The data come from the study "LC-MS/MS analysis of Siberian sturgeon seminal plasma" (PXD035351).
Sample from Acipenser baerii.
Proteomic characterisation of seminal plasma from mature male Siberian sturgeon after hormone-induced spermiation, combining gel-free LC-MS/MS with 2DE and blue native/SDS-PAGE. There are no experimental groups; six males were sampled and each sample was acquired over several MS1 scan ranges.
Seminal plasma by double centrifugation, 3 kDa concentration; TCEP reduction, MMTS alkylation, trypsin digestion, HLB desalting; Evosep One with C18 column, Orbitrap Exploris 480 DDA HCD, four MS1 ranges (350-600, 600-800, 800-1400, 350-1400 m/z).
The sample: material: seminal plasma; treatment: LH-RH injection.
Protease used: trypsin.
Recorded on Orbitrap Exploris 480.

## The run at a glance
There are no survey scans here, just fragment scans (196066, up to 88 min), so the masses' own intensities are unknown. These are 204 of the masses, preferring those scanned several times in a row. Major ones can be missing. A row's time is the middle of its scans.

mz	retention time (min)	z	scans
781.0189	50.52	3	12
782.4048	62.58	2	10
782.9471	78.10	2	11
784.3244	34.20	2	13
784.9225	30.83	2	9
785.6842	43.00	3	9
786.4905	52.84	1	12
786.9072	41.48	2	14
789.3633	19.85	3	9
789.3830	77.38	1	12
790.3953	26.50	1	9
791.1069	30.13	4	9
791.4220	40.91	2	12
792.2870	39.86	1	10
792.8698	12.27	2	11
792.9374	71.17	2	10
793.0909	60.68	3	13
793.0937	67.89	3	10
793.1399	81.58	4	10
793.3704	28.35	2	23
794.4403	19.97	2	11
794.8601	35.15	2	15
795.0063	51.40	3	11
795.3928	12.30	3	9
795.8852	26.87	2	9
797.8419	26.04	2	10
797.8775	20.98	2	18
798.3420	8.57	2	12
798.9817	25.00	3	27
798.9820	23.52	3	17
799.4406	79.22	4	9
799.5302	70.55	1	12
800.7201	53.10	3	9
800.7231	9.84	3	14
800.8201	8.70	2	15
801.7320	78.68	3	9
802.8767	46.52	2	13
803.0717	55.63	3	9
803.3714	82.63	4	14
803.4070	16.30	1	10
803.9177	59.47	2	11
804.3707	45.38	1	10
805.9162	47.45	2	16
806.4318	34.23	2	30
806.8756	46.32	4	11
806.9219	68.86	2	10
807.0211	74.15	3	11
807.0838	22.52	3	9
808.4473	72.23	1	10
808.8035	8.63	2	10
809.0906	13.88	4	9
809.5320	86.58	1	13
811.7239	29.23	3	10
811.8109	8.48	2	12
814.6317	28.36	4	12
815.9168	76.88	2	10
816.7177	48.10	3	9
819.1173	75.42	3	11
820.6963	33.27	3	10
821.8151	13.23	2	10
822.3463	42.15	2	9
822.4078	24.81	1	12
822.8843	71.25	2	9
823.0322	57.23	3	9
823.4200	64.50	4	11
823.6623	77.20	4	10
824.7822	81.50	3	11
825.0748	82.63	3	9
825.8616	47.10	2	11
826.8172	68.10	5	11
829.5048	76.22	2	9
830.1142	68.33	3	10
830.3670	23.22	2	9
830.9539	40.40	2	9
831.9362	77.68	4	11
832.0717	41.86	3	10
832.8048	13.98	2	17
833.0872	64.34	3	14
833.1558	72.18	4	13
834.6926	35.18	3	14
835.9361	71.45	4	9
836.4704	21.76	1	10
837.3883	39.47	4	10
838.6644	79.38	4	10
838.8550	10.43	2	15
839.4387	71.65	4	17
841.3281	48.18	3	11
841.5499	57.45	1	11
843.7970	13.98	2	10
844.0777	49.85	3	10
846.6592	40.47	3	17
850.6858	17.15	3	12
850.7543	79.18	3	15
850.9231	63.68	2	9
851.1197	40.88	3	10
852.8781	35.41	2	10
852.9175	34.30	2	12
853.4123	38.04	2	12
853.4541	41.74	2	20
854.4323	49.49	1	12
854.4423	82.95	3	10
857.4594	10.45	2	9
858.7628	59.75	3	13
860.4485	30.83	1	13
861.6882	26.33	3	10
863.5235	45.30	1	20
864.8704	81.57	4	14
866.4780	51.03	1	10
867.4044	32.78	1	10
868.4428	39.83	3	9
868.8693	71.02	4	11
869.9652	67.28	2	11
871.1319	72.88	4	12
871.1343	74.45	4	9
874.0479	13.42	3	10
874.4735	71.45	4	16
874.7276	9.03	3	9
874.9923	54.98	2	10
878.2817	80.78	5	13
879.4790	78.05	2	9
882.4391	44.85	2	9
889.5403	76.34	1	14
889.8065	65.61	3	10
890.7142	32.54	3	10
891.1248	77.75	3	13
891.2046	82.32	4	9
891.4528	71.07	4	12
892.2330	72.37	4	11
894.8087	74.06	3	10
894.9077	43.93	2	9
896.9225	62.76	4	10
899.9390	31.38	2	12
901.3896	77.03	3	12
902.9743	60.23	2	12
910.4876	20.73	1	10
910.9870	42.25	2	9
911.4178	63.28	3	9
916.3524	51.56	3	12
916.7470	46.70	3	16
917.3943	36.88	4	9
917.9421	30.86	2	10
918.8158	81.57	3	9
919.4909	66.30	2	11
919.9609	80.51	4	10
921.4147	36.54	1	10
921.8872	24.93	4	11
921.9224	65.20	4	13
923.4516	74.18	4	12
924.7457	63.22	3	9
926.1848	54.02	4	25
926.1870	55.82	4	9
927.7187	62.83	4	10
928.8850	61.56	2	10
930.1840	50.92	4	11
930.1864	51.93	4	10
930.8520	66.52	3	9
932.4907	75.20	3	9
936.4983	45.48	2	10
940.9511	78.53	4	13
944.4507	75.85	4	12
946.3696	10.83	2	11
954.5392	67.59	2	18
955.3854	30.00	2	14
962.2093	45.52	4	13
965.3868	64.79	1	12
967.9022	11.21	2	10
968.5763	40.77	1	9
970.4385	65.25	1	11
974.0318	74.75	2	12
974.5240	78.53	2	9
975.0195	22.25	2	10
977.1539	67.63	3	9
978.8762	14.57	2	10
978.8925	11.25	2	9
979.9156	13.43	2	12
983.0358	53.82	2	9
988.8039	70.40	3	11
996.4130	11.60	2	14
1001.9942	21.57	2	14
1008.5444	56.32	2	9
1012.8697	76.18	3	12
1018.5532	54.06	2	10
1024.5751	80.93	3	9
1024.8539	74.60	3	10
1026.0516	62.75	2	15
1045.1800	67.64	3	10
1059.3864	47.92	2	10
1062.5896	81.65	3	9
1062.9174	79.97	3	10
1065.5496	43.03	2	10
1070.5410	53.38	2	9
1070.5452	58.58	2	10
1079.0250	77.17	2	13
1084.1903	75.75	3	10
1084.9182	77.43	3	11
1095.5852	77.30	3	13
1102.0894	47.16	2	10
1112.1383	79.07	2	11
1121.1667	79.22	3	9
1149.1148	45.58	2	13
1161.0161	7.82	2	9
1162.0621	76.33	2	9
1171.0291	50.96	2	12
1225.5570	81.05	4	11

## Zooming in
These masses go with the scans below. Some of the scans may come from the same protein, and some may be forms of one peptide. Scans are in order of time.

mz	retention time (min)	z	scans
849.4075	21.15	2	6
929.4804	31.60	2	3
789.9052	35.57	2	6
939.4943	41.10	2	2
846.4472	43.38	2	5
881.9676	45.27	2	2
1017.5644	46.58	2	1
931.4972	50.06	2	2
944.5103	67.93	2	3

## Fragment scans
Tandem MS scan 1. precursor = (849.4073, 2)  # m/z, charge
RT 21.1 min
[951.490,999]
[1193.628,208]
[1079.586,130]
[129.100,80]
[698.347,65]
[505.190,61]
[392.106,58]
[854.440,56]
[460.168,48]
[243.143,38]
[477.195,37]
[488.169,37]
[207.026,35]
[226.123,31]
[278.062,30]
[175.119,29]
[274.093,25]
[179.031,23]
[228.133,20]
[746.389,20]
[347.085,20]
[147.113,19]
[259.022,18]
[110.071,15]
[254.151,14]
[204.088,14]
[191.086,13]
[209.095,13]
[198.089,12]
Sequence: GC[+45.9877]ANLNKPGVYSSVSR
Conf.: 0.99
From: Transmembrane protease serine 11C-like (Tmprss11c, A0AAD8CZM7, Acipenser oxyrinchus)
What each peak is:
175.119	y1
179.031	a2
207.026	b2
228.133	int. NL
243.143	int. NK
254.151	int. PGV
278.062	b3
392.106	b4
477.195	a5
505.190	b5
698.347	y6
854.440	y8
951.490	y9
1079.586	y10
1193.628	y11

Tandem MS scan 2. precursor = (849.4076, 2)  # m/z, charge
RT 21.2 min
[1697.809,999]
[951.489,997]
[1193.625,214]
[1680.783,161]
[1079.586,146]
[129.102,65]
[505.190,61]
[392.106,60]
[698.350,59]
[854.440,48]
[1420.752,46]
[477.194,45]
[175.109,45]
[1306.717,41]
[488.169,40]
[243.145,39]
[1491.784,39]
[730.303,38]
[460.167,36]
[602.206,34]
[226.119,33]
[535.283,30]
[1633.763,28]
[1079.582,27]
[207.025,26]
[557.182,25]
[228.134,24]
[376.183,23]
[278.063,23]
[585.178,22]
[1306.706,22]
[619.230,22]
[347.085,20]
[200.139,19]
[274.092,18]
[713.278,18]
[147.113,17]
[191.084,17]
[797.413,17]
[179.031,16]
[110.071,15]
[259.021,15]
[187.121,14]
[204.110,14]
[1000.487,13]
Same precursor as scan 1 and at about the same time. Recurring here: that scan's b3, b4, b5, y6, y8, y9, y10 and y11.
Sequence: GC[+45.9877]ANLNKPGVYSSVSR
Conf.: 0.99
From: Transmembrane protease serine 11C-like (Tmprss11c, A0AAD8CZM7, Acipenser oxyrinchus)
What each peak is:
179.031	a2
200.139	int. NL-CO
207.025	b2
228.134	int. NL
243.145	int. NK
278.063	b3
392.106	b4
477.194	a5
488.169	b5-NH3
505.190	b5
535.283	y5
602.206	b6-NH3
619.230	b6
698.350	y6
730.303	b7-NH3
797.413	y7
854.440	y8
951.489	y9
1079.586	y10
1193.625	y11
1306.706	y12
1420.752	y13
1491.784	y14
1697.809	parent

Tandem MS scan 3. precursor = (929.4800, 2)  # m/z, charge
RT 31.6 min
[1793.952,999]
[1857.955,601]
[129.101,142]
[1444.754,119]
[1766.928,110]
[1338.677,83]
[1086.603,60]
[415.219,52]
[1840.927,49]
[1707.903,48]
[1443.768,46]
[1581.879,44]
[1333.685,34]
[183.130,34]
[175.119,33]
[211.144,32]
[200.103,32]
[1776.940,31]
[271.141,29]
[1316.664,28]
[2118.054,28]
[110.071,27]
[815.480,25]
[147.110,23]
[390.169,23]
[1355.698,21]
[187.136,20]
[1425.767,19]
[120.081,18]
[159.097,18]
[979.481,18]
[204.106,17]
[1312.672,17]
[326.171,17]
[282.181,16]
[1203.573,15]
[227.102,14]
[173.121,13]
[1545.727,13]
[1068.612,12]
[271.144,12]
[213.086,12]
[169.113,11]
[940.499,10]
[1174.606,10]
Sequence: M[+15.9949]ELLPGDRDNLAIQTR
Conf.: 0.90
From: Insulin-like growth factor-binding protein 7 (Igfbp7, A0AAD8GJ65, Acipenser oxyrinchus)
What each peak is:
175.119	y1
213.086	b2-CH4SO
326.171	b3-CH4SO
390.169	b3
815.480	y7
979.481	b9-CH4SO
1086.603	y9
1338.677	y12-NH3
1355.698	y12
1581.879	y14
1857.955	parent

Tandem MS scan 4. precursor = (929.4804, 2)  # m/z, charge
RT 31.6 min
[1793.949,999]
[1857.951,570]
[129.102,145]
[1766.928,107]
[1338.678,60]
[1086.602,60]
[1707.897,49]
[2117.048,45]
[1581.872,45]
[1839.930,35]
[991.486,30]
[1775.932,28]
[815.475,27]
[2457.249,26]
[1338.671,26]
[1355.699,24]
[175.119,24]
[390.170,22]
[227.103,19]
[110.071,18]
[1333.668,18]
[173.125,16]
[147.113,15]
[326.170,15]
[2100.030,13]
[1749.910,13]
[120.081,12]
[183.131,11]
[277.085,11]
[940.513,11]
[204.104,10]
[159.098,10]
Same precursor as scan 3 and at about the same time. Shared peaks include scan 3's b3, y1, y7, y9, y12 and y14.
Sequence: M[+15.9949]ELLPGDRDNLAIQTR
Conf.: 0.90
From: Insulin-like growth factor-binding protein 7 (Igfbp7, A0AAD8GJ65, Acipenser oxyrinchus)
What each peak is:
175.119	y1
277.085	b2
326.170	b3-CH4SO
390.170	b3
815.475	y7
1086.602	y9
1338.678	y12-NH3
1355.699	y12
1581.872	y14
1857.951	parent

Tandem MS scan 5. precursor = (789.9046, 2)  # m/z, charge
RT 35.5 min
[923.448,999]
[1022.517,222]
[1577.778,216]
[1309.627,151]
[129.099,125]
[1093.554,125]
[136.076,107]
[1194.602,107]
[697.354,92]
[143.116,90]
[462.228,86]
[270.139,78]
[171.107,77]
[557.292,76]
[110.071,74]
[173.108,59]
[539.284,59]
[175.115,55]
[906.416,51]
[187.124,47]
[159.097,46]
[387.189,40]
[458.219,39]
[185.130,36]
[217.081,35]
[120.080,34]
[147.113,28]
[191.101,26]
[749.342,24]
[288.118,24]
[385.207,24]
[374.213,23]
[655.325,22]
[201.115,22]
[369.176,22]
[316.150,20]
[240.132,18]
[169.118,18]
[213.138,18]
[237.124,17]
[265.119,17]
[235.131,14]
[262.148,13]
Sequence: GLVDTAVPEHWAQR
Conf.: 0.99
From: Transmembrane protease serine 11C-like (Tmprss11c, A0AAD8CZM7, Acipenser oxyrinchus)
What each peak is:
110.071	Imm-H
143.116	a2
217.081	int. DT
288.118	int. DTA
316.150	int. VDT
374.213	y3
385.207	b4
387.189	int. VDTA
462.228	y7++
539.284	b6-H2O
557.292	b6
697.354	y5
749.342	int. PEHWAQ
906.416	y7-NH3
923.448	y7
1022.517	y8
1093.554	y9
1194.602	y10
1309.627	y11

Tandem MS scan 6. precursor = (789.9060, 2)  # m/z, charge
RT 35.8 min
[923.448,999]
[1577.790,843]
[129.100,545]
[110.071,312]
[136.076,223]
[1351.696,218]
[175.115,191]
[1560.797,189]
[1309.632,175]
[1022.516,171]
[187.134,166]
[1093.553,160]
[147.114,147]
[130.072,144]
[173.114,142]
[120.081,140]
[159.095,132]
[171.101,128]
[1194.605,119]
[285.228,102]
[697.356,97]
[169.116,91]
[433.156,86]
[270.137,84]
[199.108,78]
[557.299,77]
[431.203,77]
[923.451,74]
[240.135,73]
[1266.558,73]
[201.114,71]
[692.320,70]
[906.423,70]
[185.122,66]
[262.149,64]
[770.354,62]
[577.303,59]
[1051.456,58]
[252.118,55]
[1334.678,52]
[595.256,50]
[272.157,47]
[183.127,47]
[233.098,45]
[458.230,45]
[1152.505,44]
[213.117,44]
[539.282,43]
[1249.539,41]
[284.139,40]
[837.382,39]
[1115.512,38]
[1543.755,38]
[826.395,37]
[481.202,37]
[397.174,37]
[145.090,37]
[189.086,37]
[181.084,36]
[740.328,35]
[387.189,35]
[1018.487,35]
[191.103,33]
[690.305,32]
The same precursor as scan 5 and at about the same time. Shared peaks include scan 5's b6, y5, y7, y8, y9, y10 and y11.
Sequence: GLVDTAVPEHWAQR
Conf.: 0.99
From: Transmembrane protease serine 11C-like (Tmprss11c, A0AAD8CZM7, Acipenser oxyrinchus)
What each peak is:
110.071	Imm-H
175.115	y1
387.189	int. VDTA
539.282	b6-H2O
557.299	b6
697.356	y5
826.395	y6
906.423	y7-NH3
923.448	y7
1022.516	y8
1093.553	y9
1194.605	y10
1309.632	y11

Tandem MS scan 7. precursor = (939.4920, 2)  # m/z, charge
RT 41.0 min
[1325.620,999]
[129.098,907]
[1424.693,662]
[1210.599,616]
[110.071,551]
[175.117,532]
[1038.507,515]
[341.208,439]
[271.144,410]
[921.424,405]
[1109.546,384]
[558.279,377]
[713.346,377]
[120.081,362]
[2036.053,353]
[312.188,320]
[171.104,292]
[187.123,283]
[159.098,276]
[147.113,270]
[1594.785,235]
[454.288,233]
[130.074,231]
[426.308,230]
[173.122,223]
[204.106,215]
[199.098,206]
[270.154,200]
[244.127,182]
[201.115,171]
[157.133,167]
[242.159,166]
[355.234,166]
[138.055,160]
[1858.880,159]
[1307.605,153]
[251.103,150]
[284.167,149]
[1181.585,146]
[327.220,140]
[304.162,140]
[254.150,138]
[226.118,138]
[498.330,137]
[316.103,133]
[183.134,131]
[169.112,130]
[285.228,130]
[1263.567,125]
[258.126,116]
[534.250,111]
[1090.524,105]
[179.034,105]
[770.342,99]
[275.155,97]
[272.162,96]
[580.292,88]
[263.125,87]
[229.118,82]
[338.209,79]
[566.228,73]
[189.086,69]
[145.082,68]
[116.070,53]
Sequence: VALGLVDTAVPEHW[+15.9949]AQR
Conf.: 0.70
Other possibilities: VALGLVDTAVPEH[+15.9949]WAQR, 0.05
Localization is not certain.
From: Transmembrane protease serine 11C-like (Tmprss11c, A0AAD8CZM7, Acipenser oxyrinchus), if the peptide is right
What each peak is (top candidate):
110.071	Imm-H
175.117	y1
254.150	int. TAV-H2O
272.162	int. TAV
355.234	int. ALGL
558.279	y4-H2O
713.346	y5
921.424	y7-H2O
1038.507	y8
1109.546	y9
1210.599	y10
1307.605	y11-H2O
1325.620	y11
1424.693	y12
1594.785	y14

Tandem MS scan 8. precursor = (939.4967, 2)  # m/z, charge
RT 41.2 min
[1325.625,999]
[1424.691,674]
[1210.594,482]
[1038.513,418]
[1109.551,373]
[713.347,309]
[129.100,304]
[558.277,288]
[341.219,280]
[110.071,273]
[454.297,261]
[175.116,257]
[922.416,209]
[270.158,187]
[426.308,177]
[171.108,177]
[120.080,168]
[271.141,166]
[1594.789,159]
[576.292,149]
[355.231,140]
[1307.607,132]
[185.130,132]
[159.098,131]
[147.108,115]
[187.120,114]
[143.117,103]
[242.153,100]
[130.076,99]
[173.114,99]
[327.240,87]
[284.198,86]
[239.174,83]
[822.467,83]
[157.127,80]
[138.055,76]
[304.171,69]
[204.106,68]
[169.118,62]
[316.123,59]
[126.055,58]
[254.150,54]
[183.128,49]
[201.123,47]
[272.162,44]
Sequence: VALGLVDTAVPEHW[+15.9949]AQR
Conf.: 0.70
From: Transmembrane protease serine 11C-like (Tmprss11c, A0AAD8CZM7, Acipenser oxyrinchus), if the peptide is right
What each peak is:
110.071	Imm-H
143.117	a2
175.116	y1
185.130	int. AL
254.150	int. TAV-H2O
272.162	int. TAV
284.198	b3
341.219	b4
355.231	int. ALGL
426.308	a5
454.297	b5
558.277	y4-H2O
576.292	y4
713.347	y5
822.467	b9-H2O
922.416	y7-NH3
1038.513	y8
1109.551	y9
1210.594	y10
1307.607	y11-H2O
1325.625	y11
1424.691	y12
1594.789	y14

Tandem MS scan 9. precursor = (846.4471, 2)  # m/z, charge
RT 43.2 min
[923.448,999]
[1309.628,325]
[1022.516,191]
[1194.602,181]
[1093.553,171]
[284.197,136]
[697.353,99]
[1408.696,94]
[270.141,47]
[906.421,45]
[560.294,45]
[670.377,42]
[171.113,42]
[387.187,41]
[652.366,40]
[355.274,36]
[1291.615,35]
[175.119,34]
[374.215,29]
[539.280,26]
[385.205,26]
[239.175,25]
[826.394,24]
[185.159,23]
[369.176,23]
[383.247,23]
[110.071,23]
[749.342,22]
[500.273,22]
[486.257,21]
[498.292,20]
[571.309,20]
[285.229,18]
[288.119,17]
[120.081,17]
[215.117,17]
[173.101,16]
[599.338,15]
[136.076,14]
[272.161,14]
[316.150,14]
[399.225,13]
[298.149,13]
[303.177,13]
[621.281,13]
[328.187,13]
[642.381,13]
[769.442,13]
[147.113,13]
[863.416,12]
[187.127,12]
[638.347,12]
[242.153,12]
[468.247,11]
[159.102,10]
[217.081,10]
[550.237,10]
Compared with scan 6, the neutral mass is about 113.08 Da heavier. The peaks in common include scan 6's y1, y5, y6, y7, y8, y9, y10 and y11. Shifted by that mass: scan 6's b6 to 670.377 (b7 here).
Sequence: LGLVDTAVPEHWAQR
Conf.: 0.99
From: Transmembrane protease serine 11C-like (Tmprss11c, A0AAD8CZM7, Acipenser oxyrinchus)
What each peak is:
110.071	Imm-H
171.113	b2
175.119	y1
217.081	int. DT
272.161	int. TAV
284.197	b3
288.119	int. DTA
303.177	y2
316.150	int. VDT
328.187	int. LVD
374.215	y3
387.187	int. VDTA
498.292	b5
550.237	int. PEHW
560.294	y4
599.338	b6
621.281	int. PEHWA
642.381	a7
652.366	b7-H2O
670.377	b7
697.353	y5
769.442	b8
826.394	y6
906.421	y7-NH3
923.448	y7
1022.516	y8
1093.553	y9
1194.602	y10
1291.615	y11-H2O
1309.628	y11
1408.696	y12

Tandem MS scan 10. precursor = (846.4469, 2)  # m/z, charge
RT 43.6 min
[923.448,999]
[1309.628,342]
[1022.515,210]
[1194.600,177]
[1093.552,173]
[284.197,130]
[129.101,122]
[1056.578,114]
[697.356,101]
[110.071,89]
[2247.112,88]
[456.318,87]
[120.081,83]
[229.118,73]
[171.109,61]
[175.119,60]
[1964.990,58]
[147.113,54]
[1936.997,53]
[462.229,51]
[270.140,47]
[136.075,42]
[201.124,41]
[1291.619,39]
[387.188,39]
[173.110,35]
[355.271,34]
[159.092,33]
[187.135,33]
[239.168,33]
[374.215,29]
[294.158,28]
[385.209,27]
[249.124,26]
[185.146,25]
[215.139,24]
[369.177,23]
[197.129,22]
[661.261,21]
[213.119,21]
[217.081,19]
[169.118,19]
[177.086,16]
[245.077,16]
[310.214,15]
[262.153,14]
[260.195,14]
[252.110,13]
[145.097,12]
Same precursor as scan 9 and at about the same time. Recurring here: scan 9's y1, y3, y5, y7, y8, y9, y10 and y11.
Sequence: LGLVDTAVPEHWAQR
Conf.: 0.99
From: Transmembrane protease serine 11C-like (Tmprss11c, A0AAD8CZM7, Acipenser oxyrinchus)
What each peak is:
110.071	Imm-H
159.092	Imm-W
175.119	y1
197.129	int. VP
217.081	int. DT
284.197	b3
374.215	y3
385.209	int. GLVD
387.188	int. VDTA
462.229	y7++
697.356	y5
923.448	y7
1022.515	y8
1093.552	y9
1194.600	y10
1291.619	y11-H2O
1309.628	y11

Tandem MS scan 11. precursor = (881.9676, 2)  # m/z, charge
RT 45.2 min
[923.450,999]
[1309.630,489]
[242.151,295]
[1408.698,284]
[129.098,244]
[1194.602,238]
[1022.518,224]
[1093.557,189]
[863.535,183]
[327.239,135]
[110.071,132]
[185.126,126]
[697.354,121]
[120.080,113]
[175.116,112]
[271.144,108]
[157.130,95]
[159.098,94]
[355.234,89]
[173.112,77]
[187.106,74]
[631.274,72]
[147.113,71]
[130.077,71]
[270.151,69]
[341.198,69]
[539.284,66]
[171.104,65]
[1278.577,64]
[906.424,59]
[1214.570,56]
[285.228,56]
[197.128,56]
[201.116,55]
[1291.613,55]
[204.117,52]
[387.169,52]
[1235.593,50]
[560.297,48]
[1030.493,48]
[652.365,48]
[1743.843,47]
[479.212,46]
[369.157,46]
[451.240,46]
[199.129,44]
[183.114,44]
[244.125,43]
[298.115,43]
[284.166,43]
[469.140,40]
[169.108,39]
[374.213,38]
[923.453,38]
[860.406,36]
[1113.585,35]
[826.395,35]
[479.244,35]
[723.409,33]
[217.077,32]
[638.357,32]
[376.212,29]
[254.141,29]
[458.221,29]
Relative to scan 9, the neutral mass is about 71.04 Da heavier. Recurring here: that scan's y5, y6, y7, y8, y9, y10, y11 and y12. Moved by the same mass: that scan's b2 to 242.151 (b3 here), b3 to 355.234 (b4 here).
Sequence: ALGLVDTAVPEHWAQR
Conf.: 0.99
From: Transmembrane protease serine 11C-like (Tmprss11c, A0AAD8CZM7, Acipenser oxyrinchus)
What each peak is:
110.071	Imm-H
185.126	b2
197.128	int. VP
242.151	b3
327.239	a4
355.234	b4
374.213	y3
560.297	y4
652.365	b7-H2O
697.354	y5
723.409	b8-H2O
826.395	y6
906.424	y7-NH3
923.450	y7
1022.518	y8
1093.557	y9
1194.602	y10
1291.613	y11-H2O
1309.630	y11
1408.698	y12

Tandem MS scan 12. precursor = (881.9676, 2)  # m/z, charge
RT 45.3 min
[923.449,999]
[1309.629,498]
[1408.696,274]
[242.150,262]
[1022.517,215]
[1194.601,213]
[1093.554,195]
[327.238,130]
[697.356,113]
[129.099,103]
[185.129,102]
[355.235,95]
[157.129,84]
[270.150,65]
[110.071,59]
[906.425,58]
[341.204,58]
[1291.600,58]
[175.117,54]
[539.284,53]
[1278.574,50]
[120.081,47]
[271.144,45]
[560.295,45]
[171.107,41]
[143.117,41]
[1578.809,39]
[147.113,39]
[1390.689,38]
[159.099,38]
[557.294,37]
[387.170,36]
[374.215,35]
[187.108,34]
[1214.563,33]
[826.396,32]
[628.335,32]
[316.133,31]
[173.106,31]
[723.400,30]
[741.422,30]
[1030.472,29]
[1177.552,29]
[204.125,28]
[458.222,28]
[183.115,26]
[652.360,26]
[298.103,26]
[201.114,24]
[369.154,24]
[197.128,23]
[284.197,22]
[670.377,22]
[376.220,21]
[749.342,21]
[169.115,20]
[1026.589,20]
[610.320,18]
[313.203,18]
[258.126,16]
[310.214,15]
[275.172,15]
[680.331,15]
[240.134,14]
Same precursor as scan 11 and at about the same time. Shared peaks include scan 11's y5, y6, y7, y8, y9, y10, y11 and y12.
Sequence: ALGLVDTAVPEHWAQR
Conf.: 0.99
From: Transmembrane protease serine 11C-like (Tmprss11c, A0AAD8CZM7, Acipenser oxyrinchus)
What each peak is:
110.071	Imm-H
175.117	y1
185.129	b2
197.128	int. VP
242.150	b3
258.126	int. WA
284.197	int. LGL
327.238	a4
355.235	b4
374.215	y3
560.295	y4
652.360	b7-H2O
670.377	b7
680.331	y5-NH3
697.356	y5
723.400	b8-H2O
749.342	int. PEHWAQ
826.396	y6
906.425	y7-NH3
923.449	y7
1022.517	y8
1093.554	y9
1194.601	y10
1309.629	y11
1390.689	y12-H2O
1408.696	y12
1578.809	y14

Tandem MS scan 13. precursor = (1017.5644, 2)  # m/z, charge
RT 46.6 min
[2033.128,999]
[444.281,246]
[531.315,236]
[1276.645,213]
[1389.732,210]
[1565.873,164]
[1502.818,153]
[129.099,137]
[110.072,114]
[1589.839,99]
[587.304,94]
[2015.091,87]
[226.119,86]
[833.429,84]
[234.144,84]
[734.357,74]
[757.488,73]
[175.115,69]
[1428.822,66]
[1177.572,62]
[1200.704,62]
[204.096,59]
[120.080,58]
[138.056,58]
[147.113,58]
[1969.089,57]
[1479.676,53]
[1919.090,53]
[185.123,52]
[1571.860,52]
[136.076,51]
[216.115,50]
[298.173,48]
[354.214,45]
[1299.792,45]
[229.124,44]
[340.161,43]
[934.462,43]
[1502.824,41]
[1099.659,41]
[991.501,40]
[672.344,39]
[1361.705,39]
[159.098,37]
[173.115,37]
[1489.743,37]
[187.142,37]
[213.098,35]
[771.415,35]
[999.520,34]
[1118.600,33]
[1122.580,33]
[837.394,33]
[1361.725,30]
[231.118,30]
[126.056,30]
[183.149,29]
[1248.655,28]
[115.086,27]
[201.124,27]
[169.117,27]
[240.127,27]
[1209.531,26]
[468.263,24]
Sequence: GGPEKHEVTGWVLISPLSK
Conf.: 0.90
From: Insulin-like growth factor-binding protein 7 (Igfbp7, A0AAD8GJ65, Acipenser oxyrinchus)
What each peak is:
110.072	Imm-H
147.113	y1
234.144	y2
444.281	y4
531.315	y5
757.488	y7
1099.659	y10
1200.704	y11
1299.792	y12
1428.822	y13
1565.873	y14

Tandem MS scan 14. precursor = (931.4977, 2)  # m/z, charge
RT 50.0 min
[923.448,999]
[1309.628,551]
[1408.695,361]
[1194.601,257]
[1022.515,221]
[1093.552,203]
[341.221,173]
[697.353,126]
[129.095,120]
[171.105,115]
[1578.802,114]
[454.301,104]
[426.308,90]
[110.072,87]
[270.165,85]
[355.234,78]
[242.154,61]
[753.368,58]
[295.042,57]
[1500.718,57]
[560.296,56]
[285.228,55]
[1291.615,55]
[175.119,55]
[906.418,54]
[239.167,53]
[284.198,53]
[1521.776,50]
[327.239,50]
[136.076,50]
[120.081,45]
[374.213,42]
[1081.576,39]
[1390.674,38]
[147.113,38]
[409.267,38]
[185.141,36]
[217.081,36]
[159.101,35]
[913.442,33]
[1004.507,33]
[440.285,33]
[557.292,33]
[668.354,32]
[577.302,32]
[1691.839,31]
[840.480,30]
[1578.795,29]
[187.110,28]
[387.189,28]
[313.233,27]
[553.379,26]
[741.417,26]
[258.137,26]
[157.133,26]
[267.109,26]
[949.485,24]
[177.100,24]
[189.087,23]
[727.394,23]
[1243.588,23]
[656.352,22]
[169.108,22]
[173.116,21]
Relative to scan 11, the neutral mass is about 99.06 Da heavier. Shared peaks include that scan's y4, y5, y7, y8, y9, y10, y11 and y12. Shifted by that mass: that scan's b3 to 341.221 (b4 here), b4 to 454.301 (b5 here).
Sequence: VALGLVDTAVPEHWAQR
Conf.: 0.99
From: Transmembrane protease serine 11C-like (Tmprss11c, A0AAD8CZM7, Acipenser oxyrinchus)
What each peak is:
110.072	Imm-H
175.119	y1
189.087	int. DT-CO
217.081	int. DT
267.109	int. EH
284.198	b3
341.221	b4
355.234	int. ALGL
374.213	y3
387.189	int. VDTA
426.308	a5
454.301	b5
560.296	y4
697.353	y5
840.480	b9
906.418	y7-NH3
923.448	y7
1004.507	y8-H2O
1022.515	y8
1093.552	y9
1194.601	y10
1291.615	y11-H2O
1309.628	y11
1390.674	y12-H2O
1408.695	y12
1521.776	y13
1578.802	y14

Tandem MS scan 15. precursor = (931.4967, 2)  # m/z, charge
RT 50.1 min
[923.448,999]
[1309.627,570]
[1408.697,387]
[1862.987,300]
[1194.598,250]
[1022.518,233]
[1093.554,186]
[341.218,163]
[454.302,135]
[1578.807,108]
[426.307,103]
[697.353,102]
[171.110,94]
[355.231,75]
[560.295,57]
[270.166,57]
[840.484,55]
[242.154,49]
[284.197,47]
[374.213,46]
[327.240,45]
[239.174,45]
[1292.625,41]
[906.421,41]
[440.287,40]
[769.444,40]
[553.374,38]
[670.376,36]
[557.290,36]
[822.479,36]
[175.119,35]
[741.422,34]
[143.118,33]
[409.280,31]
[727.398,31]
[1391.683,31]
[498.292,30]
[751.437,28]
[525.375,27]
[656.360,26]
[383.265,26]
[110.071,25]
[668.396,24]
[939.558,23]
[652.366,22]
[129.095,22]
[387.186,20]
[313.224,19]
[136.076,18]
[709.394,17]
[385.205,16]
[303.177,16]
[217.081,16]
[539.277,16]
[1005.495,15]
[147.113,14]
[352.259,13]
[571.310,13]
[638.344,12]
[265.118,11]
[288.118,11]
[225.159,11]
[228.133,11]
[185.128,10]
The same precursor as scan 14 and at about the same time. Shared peaks include scan 14's y5, y7, y8, y9, y10, y11, y12 and y14.
Sequence: VALGLVDTAVPEHWAQR
Conf.: 0.99
From: Transmembrane protease serine 11C-like (Tmprss11c, A0AAD8CZM7, Acipenser oxyrinchus)
What each peak is:
110.071	Imm-H
143.118	a2
171.110	b2
175.119	y1
185.128	int. AL
217.081	int. DT
284.197	b3
288.118	int. DTA
303.177	y2
313.224	a4
341.218	b4
374.213	y3
383.265	int. LGLV
385.205	int. GLVD
387.186	int. VDTA
426.307	a5
454.302	b5
525.375	a6
553.374	b6
560.295	y4
668.396	b7
697.353	y5
751.437	b8-H2O
769.444	b8
822.479	b9-H2O
840.484	b9
906.421	y7-NH3
923.448	y7
939.558	b10
1005.495	y8-NH3
1022.518	y8
1093.554	y9
1194.598	y10
1309.627	y11
1391.683	y12-NH3
1408.697	y12
1578.807	y14

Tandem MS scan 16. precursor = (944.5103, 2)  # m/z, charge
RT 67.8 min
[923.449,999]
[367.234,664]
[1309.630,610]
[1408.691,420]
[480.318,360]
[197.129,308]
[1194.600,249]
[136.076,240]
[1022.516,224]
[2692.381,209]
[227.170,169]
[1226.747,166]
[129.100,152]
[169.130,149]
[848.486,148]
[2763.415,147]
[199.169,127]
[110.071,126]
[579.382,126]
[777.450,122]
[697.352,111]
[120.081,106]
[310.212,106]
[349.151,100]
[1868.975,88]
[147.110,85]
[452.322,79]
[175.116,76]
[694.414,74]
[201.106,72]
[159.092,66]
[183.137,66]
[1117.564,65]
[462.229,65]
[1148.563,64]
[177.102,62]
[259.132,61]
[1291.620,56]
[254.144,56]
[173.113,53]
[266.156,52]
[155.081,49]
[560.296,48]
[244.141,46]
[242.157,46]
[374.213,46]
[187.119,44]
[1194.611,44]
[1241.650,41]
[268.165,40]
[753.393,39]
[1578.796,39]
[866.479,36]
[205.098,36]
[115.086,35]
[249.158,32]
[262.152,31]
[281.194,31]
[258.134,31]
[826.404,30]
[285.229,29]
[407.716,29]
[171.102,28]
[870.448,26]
Relative to scan 14, the neutral mass is about 26.03 Da heavier. The peaks in common include that scan's y4, y5, y7, y8, y10, y11, y12 and y14. Shifted by that mass: that scan's b5 to 480.318.
Sequence: [+26.0157]-VALGLVDTAVPEHWAQR
Conf.: 0.90
From: Transmembrane protease serine 11C-like (Tmprss11c, A0AAD8CZM7, Acipenser oxyrinchus)
What each peak is:
110.071	Imm-H
159.092	Imm-W
169.130	a2
175.116	y1
197.129	b2
268.165	int. AVP
310.212	b3
367.234	b4
374.213	y3
452.322	a5
480.318	b5
560.296	y4
579.382	b6
694.414	b7
697.352	y5
777.450	b8-H2O
826.404	y6
848.486	b9-H2O
923.449	y7
1022.516	y8
1194.600	y10
1291.620	y11-H2O
1309.630	y11
1408.691	y12
1578.796	y14

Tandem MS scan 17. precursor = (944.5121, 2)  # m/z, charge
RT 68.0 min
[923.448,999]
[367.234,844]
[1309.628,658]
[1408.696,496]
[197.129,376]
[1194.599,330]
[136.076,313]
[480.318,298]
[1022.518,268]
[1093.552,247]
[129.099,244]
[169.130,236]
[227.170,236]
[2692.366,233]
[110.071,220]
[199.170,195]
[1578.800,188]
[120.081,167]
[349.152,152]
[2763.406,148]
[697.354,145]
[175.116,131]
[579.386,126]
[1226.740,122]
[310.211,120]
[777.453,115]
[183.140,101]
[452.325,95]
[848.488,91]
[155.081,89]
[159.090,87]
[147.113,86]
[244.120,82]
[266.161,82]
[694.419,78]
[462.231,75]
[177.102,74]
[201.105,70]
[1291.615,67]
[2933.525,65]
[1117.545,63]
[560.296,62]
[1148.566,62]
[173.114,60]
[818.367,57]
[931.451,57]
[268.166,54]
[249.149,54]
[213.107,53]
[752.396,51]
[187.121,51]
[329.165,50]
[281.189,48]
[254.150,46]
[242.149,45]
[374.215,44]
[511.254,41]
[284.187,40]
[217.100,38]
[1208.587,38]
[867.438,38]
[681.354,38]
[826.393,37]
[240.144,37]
The same precursor as scan 16 and at about the same time. The peaks in common include scan 16's y5, y6, y7, y8, y10, y11, y12 and y14.
Sequence: [+26.0157]-VALGLVDTAVPEHWAQR
Conf.: 0.90
From: Transmembrane protease serine 11C-like (Tmprss11c, A0AAD8CZM7, Acipenser oxyrinchus)
What each peak is:
110.071	Imm-H
159.090	Imm-W
197.129	b2
242.149	int. ALG
268.166	int. AVP
310.211	b3
367.234	b4
374.215	y3
452.325	a5
480.318	b5
560.296	y4
579.386	b6
694.419	b7
697.354	y5
777.453	b8-H2O
826.393	y6
848.488	b9-H2O
923.448	y7
1022.518	y8
1093.552	y9
1194.599	y10
1291.615	y11-H2O
1309.628	y11
1408.696	y12
1578.800	y14

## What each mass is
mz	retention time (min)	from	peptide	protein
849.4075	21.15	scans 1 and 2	GC[+45.9877]ANLNKPGVYSSVSR	Tmprss11c
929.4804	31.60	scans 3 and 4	M[+15.9949]ELLPGDRDNLAIQTR	Igfbp7
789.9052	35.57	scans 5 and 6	GLVDTAVPEHWAQR	Tmprss11c
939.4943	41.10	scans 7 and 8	VALGLVDTAVPEHW[+15.9949]AQR (uncertain)	Tmprss11c, if the peptide is right
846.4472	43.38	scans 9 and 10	LGLVDTAVPEHWAQR	Tmprss11c
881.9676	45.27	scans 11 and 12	ALGLVDTAVPEHWAQR	Tmprss11c
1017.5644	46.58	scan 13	GGPEKHEVTGWVLISPLSK	Igfbp7
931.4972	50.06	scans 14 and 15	VALGLVDTAVPEHWAQR	Tmprss11c
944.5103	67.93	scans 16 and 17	[+26.0157]-VALGLVDTAVPEHWAQR	Tmprss11c

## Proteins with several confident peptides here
- Scans 1, 2, 5, 6, 9, 10, 11, 12, 14, 15, 16 and 17: 5 peptides of Transmembrane protease serine 11C-like (Tmprss11c, A0AAD8CZM7, Acipenser oxyrinchus). These scans cover residues 99-115 and 256-271 of its 297 residues. Scans 7 and 8 may belong here too.
- Scans 3, 4 and 13: 2 peptides of Insulin-like growth factor-binding protein 7 (Igfbp7, A0AAD8GJ65, Acipenser oxyrinchus). These scans cover residues 186-220 of its 262 residues.